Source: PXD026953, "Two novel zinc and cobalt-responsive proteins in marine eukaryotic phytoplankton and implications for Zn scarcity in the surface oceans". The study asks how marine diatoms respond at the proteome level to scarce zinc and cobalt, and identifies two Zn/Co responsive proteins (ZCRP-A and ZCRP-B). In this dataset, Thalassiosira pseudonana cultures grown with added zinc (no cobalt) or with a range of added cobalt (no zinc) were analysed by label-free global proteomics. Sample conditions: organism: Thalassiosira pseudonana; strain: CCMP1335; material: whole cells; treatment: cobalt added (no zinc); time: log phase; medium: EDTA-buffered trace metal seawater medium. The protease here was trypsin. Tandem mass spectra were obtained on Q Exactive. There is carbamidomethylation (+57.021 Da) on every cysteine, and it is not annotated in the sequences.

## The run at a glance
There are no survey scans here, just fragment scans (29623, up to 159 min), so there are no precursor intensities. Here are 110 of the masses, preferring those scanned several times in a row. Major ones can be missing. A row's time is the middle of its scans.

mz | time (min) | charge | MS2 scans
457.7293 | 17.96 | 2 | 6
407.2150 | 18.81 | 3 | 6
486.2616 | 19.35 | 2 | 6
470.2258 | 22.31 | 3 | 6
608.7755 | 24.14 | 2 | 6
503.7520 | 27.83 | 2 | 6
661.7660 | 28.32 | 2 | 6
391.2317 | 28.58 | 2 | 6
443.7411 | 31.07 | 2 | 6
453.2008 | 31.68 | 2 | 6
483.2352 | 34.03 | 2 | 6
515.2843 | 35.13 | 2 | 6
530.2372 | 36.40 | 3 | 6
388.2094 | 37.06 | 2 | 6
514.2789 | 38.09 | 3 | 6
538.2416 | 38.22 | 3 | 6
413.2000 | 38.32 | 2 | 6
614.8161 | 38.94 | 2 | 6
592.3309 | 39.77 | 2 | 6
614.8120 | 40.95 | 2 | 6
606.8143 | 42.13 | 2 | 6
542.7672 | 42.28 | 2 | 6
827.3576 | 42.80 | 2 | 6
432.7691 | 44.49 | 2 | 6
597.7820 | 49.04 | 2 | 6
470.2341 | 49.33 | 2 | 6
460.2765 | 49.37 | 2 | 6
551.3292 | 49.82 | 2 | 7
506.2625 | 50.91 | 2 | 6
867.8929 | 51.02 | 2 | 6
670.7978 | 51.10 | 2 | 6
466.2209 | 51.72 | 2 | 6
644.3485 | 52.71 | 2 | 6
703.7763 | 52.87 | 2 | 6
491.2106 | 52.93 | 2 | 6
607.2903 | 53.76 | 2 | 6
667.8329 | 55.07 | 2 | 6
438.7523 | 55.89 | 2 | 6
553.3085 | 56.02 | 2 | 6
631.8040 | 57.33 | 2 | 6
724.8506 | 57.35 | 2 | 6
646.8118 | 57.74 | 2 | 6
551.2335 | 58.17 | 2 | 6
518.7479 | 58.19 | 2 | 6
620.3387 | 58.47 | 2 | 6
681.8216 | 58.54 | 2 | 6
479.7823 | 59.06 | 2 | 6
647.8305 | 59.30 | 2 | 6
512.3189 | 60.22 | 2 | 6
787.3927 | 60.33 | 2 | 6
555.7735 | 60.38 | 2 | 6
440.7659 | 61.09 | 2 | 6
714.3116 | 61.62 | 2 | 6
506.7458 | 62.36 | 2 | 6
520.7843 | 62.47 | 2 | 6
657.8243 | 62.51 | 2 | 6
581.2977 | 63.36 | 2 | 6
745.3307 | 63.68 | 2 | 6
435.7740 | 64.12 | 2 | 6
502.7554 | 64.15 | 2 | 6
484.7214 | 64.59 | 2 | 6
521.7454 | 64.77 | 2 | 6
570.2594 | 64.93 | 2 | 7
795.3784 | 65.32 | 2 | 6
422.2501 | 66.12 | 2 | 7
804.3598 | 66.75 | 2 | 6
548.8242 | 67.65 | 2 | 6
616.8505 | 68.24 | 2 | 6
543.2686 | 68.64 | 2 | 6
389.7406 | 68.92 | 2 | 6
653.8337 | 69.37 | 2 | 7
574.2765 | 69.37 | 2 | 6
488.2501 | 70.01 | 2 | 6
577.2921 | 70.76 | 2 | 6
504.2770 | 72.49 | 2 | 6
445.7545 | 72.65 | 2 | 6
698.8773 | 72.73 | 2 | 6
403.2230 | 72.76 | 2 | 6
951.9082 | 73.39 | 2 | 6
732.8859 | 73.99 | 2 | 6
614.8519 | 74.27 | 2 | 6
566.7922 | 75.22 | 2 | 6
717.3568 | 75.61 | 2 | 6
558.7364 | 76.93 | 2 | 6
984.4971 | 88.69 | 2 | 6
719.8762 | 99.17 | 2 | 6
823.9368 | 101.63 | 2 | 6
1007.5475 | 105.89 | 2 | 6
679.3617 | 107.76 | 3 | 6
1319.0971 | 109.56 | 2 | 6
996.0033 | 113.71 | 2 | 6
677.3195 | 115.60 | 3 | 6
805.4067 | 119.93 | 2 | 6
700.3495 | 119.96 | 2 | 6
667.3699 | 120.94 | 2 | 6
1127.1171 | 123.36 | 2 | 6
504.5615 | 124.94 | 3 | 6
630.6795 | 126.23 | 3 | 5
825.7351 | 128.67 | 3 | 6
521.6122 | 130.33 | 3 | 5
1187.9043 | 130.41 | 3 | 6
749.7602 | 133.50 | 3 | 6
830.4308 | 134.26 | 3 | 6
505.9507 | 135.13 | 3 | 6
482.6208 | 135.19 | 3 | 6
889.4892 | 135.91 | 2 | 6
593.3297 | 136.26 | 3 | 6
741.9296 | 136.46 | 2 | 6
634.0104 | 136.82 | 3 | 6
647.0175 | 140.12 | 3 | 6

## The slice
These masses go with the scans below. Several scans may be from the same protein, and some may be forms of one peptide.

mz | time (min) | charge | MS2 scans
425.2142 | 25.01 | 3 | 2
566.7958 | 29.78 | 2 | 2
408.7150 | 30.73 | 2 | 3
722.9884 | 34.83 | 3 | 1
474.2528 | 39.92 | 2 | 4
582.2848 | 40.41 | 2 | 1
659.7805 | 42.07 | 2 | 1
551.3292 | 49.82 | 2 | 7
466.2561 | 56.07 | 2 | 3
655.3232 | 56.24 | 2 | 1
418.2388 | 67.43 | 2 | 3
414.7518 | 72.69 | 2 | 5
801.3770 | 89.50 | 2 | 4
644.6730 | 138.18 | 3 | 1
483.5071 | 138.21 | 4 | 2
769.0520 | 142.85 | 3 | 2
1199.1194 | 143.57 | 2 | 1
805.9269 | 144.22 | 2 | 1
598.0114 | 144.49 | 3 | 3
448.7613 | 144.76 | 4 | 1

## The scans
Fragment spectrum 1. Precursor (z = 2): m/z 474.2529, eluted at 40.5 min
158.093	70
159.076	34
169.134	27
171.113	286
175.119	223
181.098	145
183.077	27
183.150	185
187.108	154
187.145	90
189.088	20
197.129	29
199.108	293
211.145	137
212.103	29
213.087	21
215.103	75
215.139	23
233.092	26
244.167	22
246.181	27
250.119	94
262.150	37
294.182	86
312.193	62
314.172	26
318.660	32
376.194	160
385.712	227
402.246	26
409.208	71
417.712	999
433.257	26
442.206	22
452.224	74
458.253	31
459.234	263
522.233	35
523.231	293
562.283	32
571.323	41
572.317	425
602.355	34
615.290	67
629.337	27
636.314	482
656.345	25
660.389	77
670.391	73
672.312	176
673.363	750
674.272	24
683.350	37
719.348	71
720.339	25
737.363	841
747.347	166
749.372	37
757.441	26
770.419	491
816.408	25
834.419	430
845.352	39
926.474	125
Leading candidate: IPTLM[Oxidation]NSR (0.99)
Fragment annotation: 158.093 = y1-NH3, 171.113 = internal PT-CO, 175.119 = y1, 181.098 = internal PT-H2O, 183.150 = a2, 187.145 = internal TL-CO, 197.129 = internal TL-H2O, 199.108 = internal PT, 211.145 = b2, 215.139 = internal TL, 262.150 = y2, 294.182 = b3-H2O, 312.193 = b3, 318.660 = y5^2+, 376.194 = y3, 385.712 = y7-CH4SO^2+, 417.712 = y7^2+, 459.234 = y4-CH4SO, 523.231 = y4, 572.317 = b5, 636.314 = y5, 673.363 = y6-CH4SO, 719.348 = y6-H2O, 720.339 = y6-NH3, 737.363 = y6, 770.419 = y7-CH4SO, 816.408 = y7-H2O, 834.419 = y7

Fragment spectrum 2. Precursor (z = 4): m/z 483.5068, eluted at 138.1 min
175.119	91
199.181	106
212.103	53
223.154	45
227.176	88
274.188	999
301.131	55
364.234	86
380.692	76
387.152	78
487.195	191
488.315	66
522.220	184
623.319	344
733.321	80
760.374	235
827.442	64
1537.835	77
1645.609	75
Leading candidate: YKDDPNVLLLHYADVR (0.90)
Fragment annotation: 175.119 = y1, 199.181 = internal LL-CO, 212.103 = internal PN, 227.176 = internal LL, 274.188 = y2, 301.131 = b5-H2O^2+, 364.234 = internal LLH, 380.692 = y6^2+, 487.195 = internal HYAD, 522.220 = b4, 623.319 = y5, 733.321 = b6, 760.374 = y6

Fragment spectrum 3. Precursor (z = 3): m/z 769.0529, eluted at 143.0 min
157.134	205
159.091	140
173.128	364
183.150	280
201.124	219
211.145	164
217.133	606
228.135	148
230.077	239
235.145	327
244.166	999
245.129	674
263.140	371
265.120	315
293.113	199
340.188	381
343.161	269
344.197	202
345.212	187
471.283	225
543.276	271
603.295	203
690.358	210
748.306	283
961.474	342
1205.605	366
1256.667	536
Leading candidate: TVDNIFPLEAPFCDIDLTPK (0.90)
Fragment annotation: 173.128 = a2, 201.124 = b2, 244.166 = y2, 340.188 = internal PLE, 343.161 = internal DNI, 345.212 = y3, 543.276 = b5, 603.295 = y10^2+, 690.358 = b6, 961.474 = y8, 1205.605 = y10

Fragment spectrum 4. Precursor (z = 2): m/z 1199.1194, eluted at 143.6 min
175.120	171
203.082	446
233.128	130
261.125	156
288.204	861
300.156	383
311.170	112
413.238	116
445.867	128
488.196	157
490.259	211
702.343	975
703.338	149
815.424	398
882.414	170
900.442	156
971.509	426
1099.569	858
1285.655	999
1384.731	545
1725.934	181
Leading candidate: DALLSGDIDLVWGAGVLPDSDIR (0.99)
Fragment annotation: 175.120 = y1, 288.204 = y2, 300.156 = b3, 413.238 = b4, 490.259 = y4, 702.343 = y6, 815.424 = y7, 882.414 = b9-H2O, 900.442 = b9, 971.509 = y9, 1099.569 = y11, 1285.655 = y12, 1384.731 = y13, 1725.934 = y16

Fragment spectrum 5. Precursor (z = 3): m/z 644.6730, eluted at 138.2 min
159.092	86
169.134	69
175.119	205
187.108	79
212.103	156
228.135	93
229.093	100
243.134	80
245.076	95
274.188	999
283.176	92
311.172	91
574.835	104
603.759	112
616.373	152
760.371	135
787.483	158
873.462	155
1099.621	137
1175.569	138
Leading candidate: YKDDPNVLLLHYADVR via the M+1 peak (0.90)
Fragment annotation: 175.119 = y1, 212.103 = internal PN, 274.188 = y2, 311.172 = internal PNV, 760.371 = y6, 873.462 = y7, 1099.621 = y9

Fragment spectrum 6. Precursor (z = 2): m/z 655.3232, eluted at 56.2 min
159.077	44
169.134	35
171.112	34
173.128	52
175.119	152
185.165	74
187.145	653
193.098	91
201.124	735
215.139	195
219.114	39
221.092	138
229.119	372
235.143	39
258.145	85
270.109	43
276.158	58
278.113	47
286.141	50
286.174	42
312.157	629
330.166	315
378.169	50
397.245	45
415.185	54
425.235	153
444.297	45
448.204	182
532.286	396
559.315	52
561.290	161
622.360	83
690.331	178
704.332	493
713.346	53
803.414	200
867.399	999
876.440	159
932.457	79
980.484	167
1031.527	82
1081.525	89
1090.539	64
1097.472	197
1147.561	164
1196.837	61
Leading candidate: DITIYGDGAQTR (0.99)
Fragment annotation: 175.119 = y1, 187.145 = internal IT-CO, 201.124 = a2, 215.139 = internal IT, 229.119 = b2, 312.157 = b3-H2O, 330.166 = b3, 425.235 = b4-H2O, 532.286 = y5, 704.332 = y7, 867.399 = y8, 980.484 = y9, 1081.525 = y10
Further peaks fit a co-eluting peptide: YGGTEIEIGDEK/2 at m/z 655.81, with 221.092 = b2, 276.158 = y2, 278.113 = b3, 448.204 = y4, 561.290 = y5, 690.331 = y6, 803.414 = y7, 932.457 = y8

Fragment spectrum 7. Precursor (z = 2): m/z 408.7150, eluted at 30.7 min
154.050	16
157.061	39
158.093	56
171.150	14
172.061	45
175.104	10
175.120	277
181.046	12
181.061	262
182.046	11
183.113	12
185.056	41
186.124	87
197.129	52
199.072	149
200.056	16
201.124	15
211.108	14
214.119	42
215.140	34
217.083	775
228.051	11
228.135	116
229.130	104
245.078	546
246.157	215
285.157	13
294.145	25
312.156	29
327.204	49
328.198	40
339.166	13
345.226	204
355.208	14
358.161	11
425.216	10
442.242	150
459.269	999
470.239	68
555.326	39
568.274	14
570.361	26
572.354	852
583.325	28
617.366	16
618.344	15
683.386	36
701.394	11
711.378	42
Leading candidate: DEINVAR (0.99)
Fragment annotation: 158.093 = y1-NH3, 175.120 = y1, 186.124 = internal NV-CO, 214.119 = internal NV, 217.083 = a2, 228.135 = internal IN, 229.130 = y2-NH3, 245.078 = b2, 246.157 = y2, 285.157 = internal NVA, 327.204 = internal INV, 328.198 = y3-NH3, 345.226 = y3, 358.161 = b3, 442.242 = y4-NH3, 459.269 = y4, 555.326 = y5-NH3, 572.354 = y5, 683.386 = y6-H2O, 701.394 = y6

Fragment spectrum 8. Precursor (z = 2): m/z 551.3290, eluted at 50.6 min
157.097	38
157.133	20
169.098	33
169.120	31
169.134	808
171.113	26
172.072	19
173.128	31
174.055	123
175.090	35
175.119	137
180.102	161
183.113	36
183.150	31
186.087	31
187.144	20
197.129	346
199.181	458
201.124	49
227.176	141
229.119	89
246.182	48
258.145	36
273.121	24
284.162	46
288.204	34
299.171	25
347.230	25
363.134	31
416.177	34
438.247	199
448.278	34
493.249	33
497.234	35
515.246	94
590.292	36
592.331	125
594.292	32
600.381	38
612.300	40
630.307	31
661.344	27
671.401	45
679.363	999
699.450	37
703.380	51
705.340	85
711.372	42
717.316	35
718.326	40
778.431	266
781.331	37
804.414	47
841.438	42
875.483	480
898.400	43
Leading candidate: LLPVSGSTTVK (0.99)
Fragment annotation: 169.134 = internal PV-CO, 173.128 = internal TV-CO, 183.113 = internal TV-H2O, 197.129 = internal PV, 199.181 = a2, 201.124 = internal TV, 227.176 = b2, 246.182 = y2, 284.162 = internal PVS, 347.230 = y3, 438.247 = y9^2+, 448.278 = y4, 592.331 = y6, 679.363 = y7, 778.431 = y8, 875.483 = y9

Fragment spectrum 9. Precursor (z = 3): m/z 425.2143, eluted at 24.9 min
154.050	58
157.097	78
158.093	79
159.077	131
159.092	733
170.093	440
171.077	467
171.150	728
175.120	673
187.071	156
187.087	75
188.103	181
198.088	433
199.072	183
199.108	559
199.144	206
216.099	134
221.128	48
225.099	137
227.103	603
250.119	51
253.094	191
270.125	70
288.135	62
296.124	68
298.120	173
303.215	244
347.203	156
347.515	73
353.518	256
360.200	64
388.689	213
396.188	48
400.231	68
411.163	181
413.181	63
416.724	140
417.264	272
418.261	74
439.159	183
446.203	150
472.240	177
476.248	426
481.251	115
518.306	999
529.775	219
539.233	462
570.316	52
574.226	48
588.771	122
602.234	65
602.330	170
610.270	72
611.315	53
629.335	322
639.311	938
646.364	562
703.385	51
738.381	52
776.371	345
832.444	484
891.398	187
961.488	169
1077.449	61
Leading candidate: QSPEWQTNKR (0.99)
Fragment annotation: 158.093 = y1-NH3, 159.092 = W immonium, 175.120 = y1, 188.103 = a2, 198.088 = b2-H2O, 199.072 = b2-NH3, 199.108 = internal PE-CO, 216.099 = b2, 227.103 = internal PE, 296.124 = b3-NH3, 303.215 = y2, 353.518 = y8^3+, 400.231 = y3-NH3, 413.181 = internal PEW, 416.724 = y6^2+, 472.240 = y7-H2O^2+, 481.251 = y7^2+, 518.306 = y4, 529.775 = y8^2+, 610.270 = b5-H2O, 629.335 = y5-NH3, 646.364 = y5, 832.444 = y6, 961.488 = y7

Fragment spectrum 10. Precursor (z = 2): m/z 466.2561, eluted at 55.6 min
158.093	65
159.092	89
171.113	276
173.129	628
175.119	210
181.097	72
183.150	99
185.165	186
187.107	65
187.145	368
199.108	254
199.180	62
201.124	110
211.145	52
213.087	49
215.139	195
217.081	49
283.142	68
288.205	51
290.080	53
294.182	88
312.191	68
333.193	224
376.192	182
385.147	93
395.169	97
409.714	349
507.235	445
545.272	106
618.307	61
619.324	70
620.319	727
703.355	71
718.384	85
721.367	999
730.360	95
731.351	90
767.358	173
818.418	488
Against scan 1, this peptide measures about 15.99 Da lighter. Shared peaks include scan 1's b2, b3, y1 and y3. Moved by the same mass, divided by the ion's charge: scan 1's y4 to 507.235, y5 to 620.319, y6 to 721.367, y7 to 818.418, y7^2+ to 409.714.
Leading candidate: IPTLMNSR (0.99)
Fragment annotation: 158.093 = y1-NH3, 171.113 = internal PT-CO, 175.119 = y1, 181.097 = internal PT-H2O, 183.150 = a2, 187.145 = internal TL-CO, 199.108 = internal PT, 211.145 = b2, 215.139 = internal TL, 294.182 = b3-H2O, 312.191 = b3, 376.192 = y3, 409.714 = y7^2+, 507.235 = y4, 620.319 = y5, 703.355 = y6-H2O, 721.367 = y6, 818.418 = y7

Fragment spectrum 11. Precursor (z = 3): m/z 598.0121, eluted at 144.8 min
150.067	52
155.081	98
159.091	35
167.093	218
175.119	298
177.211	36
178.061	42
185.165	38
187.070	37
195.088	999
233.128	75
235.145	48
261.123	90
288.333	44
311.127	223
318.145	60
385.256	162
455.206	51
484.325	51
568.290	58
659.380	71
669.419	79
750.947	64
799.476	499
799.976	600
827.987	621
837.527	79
Leading candidate: HGPYLQELSLIRPIR (0.99)
Fragment annotation: 155.081 = internal GP, 167.093 = a2, 175.119 = y1, 195.088 = b2, 233.128 = internal PY-CO, 261.123 = internal PY, 318.145 = internal GPY, 385.256 = y3, 455.206 = b4, 484.325 = y8^2+, 568.290 = b5, 669.419 = y11^2+, 750.947 = y12^2+, 799.476 = y13^2+, 799.976 = y13^2+ M+1, 827.987 = y14^2+, 837.527 = y7-NH3

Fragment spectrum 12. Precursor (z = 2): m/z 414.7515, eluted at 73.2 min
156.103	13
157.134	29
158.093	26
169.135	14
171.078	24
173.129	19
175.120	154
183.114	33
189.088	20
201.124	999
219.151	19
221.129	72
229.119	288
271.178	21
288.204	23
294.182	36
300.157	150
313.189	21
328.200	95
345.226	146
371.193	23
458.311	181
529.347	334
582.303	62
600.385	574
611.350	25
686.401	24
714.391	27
Leading candidate: DLAAIGLR (0.99)
Fragment annotation: 158.093 = y1-NH3, 175.120 = y1, 201.124 = a2, 229.119 = b2, 271.178 = y2-NH3, 288.204 = y2, 300.157 = b3, 313.189 = internal AAIG, 328.200 = y3-NH3, 345.226 = y3, 371.193 = b4, 458.311 = y4, 529.347 = y5, 600.385 = y6

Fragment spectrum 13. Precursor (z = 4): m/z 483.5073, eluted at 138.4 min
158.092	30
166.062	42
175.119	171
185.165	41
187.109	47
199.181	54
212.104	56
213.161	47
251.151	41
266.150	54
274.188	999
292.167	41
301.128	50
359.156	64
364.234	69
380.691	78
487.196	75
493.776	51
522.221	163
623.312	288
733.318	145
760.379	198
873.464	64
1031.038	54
The same precursor as scan 2 and at about the same time. Shared peaks include that scan's b4, b6, y1, y2, y5, y6 and y6^2+.
Leading candidate: YKDDPNVLLLHYADVR (0.99)
Fragment annotation: 158.092 = y1-NH3, 175.119 = y1, 185.165 = internal VL-CO, 212.104 = internal PN, 213.161 = internal VL, 251.151 = internal LH, 274.188 = y2, 292.167 = b2, 301.128 = internal HY, 359.156 = internal KDD, 364.234 = internal LLH, 380.691 = y6^2+, 487.196 = internal HYAD, 493.776 = y8^2+, 522.221 = b4, 623.312 = y5, 733.318 = b6, 760.379 = y6, 873.464 = y7

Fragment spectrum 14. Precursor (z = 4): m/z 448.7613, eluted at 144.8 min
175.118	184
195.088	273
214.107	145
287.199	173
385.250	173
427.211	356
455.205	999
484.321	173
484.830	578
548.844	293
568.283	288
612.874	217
Same neutral mass as scan 11, at another charge and at about the same time. Shared peaks include that scan's b2, b4, b5, y1, y3 and y8^2+.
Leading candidate: HGPYLQELSLIRPIR (0.99)
Fragment annotation: 175.118 = y1, 195.088 = b2, 385.250 = y3, 455.205 = b4, 484.321 = y8^2+, 548.844 = y9^2+, 568.283 = b5, 612.874 = y10^2+

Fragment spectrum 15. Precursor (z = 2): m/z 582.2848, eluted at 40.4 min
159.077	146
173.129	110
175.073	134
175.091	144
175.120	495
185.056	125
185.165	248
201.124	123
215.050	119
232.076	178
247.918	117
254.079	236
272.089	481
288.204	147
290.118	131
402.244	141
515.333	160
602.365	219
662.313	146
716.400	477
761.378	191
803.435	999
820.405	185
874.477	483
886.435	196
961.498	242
Leading candidate: DSSASNSINLR (0.99)
Fragment annotation: 159.077 = internal SA, 173.129 = internal SI-CO, 175.073 = a2, 175.120 = y1, 185.056 = b2-H2O, 201.124 = internal SI, 272.089 = b3-H2O, 288.204 = y2, 402.244 = y3, 515.333 = y4, 602.365 = y5, 716.400 = y6, 803.435 = y7, 874.477 = y8, 961.498 = y9

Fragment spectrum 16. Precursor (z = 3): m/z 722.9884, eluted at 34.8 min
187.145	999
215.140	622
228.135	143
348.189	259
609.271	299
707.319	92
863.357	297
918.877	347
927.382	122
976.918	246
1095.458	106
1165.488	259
Leading candidate: TLVQSDDDKAEEEETEGGSK (0.90)
Fragment annotation: 187.145 = a2, 215.140 = b2, 228.135 = internal VQ, 348.189 = y4, 707.319 = y7, 863.357 = y16^2+, 918.877 = y17-NH3^2+, 927.382 = y17^2+, 976.918 = y18^2+, 1165.488 = y11

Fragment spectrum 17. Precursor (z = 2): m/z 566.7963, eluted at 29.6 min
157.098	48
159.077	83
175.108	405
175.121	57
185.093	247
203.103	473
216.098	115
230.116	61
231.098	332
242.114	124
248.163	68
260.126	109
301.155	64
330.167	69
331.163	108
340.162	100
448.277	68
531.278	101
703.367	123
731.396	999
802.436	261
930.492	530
Leading candidate: TTGAAPGESLTK (0.99)
Fragment annotation: 159.077 = internal TG, 175.108 = a2, 185.093 = b2-H2O, 203.103 = b2, 230.116 = internal TGA, 242.114 = b3-H2O, 248.163 = y2, 260.126 = b3, 330.167 = internal ESL, 331.163 = b4, 448.277 = y4, 731.396 = y7, 802.436 = y8, 930.492 = y10

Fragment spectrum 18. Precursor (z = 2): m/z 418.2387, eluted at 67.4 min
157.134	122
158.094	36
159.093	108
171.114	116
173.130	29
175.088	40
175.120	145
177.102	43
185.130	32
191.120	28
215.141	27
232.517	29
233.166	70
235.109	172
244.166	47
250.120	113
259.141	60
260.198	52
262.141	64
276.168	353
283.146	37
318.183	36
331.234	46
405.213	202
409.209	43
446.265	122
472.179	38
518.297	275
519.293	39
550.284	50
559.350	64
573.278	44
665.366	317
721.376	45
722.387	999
Leading candidate: IGFLETR (0.99)
Fragment annotation: 158.094 = y1-NH3, 171.114 = b2, 175.120 = y1, 259.141 = y2-NH3, 276.168 = y2, 318.183 = b3, 405.213 = y3, 518.297 = y4, 665.366 = y5, 722.387 = y6

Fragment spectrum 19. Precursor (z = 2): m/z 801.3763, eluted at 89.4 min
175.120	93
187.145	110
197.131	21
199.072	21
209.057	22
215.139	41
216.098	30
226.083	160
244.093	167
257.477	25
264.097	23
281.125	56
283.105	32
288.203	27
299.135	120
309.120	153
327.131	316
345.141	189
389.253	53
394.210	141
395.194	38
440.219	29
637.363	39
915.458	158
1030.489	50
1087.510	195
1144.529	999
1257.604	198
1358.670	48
Leading candidate: ENTIGGDDYTFTLR (0.99)
Fragment annotation: 175.120 = y1, 187.145 = internal TI-CO, 215.139 = internal TI, 216.098 = a2, 226.083 = b2-H2O, 244.093 = b2, 288.203 = y2, 327.131 = b3-H2O, 345.141 = b3, 389.253 = y3, 440.219 = b4-H2O, 637.363 = y5, 915.458 = y7, 1030.489 = y8, 1087.510 = y9, 1144.529 = y10, 1257.604 = y11, 1358.670 = y12

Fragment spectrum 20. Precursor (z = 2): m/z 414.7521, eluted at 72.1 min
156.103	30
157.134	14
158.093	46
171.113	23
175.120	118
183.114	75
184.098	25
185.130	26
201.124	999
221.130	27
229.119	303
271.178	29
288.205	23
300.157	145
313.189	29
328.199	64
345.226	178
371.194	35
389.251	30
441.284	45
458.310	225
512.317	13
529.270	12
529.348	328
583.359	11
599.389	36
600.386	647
The same precursor as scan 12. Recurring here: that scan's b3, b4, y1, y2, y3, y4, y5 and y6.
Leading candidate: DLAAIGLR (0.99)
Fragment annotation: 157.134 = internal LA-CO, 158.093 = y1-NH3, 171.113 = internal IG, 175.120 = y1, 185.130 = internal LA, 201.124 = a2, 229.119 = b2, 271.178 = y2-NH3, 288.205 = y2, 300.157 = b3, 313.189 = internal AAIG, 328.199 = y3-NH3, 345.226 = y3, 371.194 = b4, 441.284 = y4-NH3, 458.310 = y4, 512.317 = y5-NH3, 529.348 = y5, 583.359 = y6-NH3, 600.386 = y6

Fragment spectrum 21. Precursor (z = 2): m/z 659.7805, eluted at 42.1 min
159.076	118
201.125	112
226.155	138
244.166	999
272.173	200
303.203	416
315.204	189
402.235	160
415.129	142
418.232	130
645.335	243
Leading candidate: ADDNEEGWSAPK (0.90)
Fragment annotation: 159.076 = a2, 226.155 = y2-H2O, 244.166 = y2, 315.204 = y3, 402.235 = y4, 645.335 = y6

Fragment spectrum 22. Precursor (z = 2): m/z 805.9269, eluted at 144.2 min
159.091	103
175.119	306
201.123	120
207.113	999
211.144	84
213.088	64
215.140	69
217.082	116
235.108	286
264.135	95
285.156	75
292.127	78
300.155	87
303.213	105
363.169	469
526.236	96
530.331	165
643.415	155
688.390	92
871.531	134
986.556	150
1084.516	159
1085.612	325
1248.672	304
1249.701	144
Leading candidate: SFQYVDDLINGLVK (0.99)
Fragment annotation: 207.113 = a2, 235.108 = b2, 285.156 = internal ING, 363.169 = b3, 526.236 = b4, 530.331 = y5, 643.415 = y6, 871.531 = y8, 986.556 = y9, 1085.612 = y10, 1248.672 = y11

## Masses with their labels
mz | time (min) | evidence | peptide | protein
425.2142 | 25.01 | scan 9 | QSPEWQTNKR | Lhcf6
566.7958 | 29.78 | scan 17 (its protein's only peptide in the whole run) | TTGAAPGESLTK | Uncharacterized protein (B8BU95) (rests on one peptide)
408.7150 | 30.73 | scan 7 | DEINVAR | Solute-binding protein family 5 domain-containing protein (B8LEL7)
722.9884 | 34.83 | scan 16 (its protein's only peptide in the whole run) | TLVQSDDDKAEEEETEGGSK | SET domain-containing protein (B5YNB2) (rests on one peptide)
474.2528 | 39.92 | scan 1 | IPTLM[Oxidation]NSR | Solute-binding protein family 5 domain-containing protein (B8LEL7)
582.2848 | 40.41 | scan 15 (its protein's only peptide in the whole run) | DSSASNSINLR | LMBR1-like membrane protein (B8BZW6) (rests on one peptide)
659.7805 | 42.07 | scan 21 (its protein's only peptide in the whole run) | ADDNEEGWSAPK | Thylakoid membrane protein (B8BZ46) (rests on one peptide)
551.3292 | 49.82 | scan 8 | LLPVSGSTTVK | Solute-binding protein family 5 domain-containing protein (B8LEL7)
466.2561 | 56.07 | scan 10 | IPTLMNSR | Solute-binding protein family 5 domain-containing protein (B8LEL7)
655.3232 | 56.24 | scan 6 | DITIYGDGAQTR | DGD2
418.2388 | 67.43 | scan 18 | IGFLETR | Lhcf6
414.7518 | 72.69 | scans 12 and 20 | DLAAIGLR | Solute-binding protein family 5 domain-containing protein (B8LEL7)
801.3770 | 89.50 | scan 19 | ENTIGGDDYTFTLR | Solute-binding protein family 5 domain-containing protein (B8LEL7)
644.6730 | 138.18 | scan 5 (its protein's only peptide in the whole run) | YKDDPNVLLLHYADVR via the M+1 peak | Sulfotransferase domain-containing protein (B8BX85) (rests on one peptide)
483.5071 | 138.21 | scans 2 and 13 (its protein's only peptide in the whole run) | YKDDPNVLLLHYADVR | Sulfotransferase domain-containing protein (B8BX85) (rests on one peptide)
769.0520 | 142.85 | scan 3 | TVDNIFPLEAPFCDIDLTPK | Solute-binding protein family 5 domain-containing protein (B8LEL7)
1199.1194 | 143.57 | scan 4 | DALLSGDIDLVWGAGVLPDSDIR | Solute-binding protein family 5 domain-containing protein (B8LEL7)
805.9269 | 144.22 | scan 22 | SFQYVDDLINGLVK | DGD2
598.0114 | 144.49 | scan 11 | HGPYLQELSLIRPIR | Solute-binding protein family 5 domain-containing protein (B8LEL7)
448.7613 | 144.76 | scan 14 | HGPYLQELSLIRPIR | Solute-binding protein family 5 domain-containing protein (B8LEL7)

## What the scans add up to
- Scans 1, 3, 4, 7, 8, 10, 11, 12, 14, 19 and 20: 8 peptides of Solute-binding protein family 5 domain-containing protein (THAPSDRAFT_bd938, B8LEL7, Thalassiosira pseudonana). These scans cover residues 59-66, 75-81, 173-180, 198-208, 265-278, 338-352, 454-476 and 539-558 of its 624 residues.
- Scans 6 and 22: 2 peptides of UDP-glucuronate decarboxylase (DGD2, B8C6B9, Thalassiosira pseudonana). These scans cover residues 257-282 of its 387 residues.
- Scans 9 and 18: 2 peptides of Fucoxanthin chlorophyll a/c protein 6 (Lhcf6, B8BX92, Thalassiosira pseudonana). These scans cover residues 127-133 and 159-168 of its 201 residues.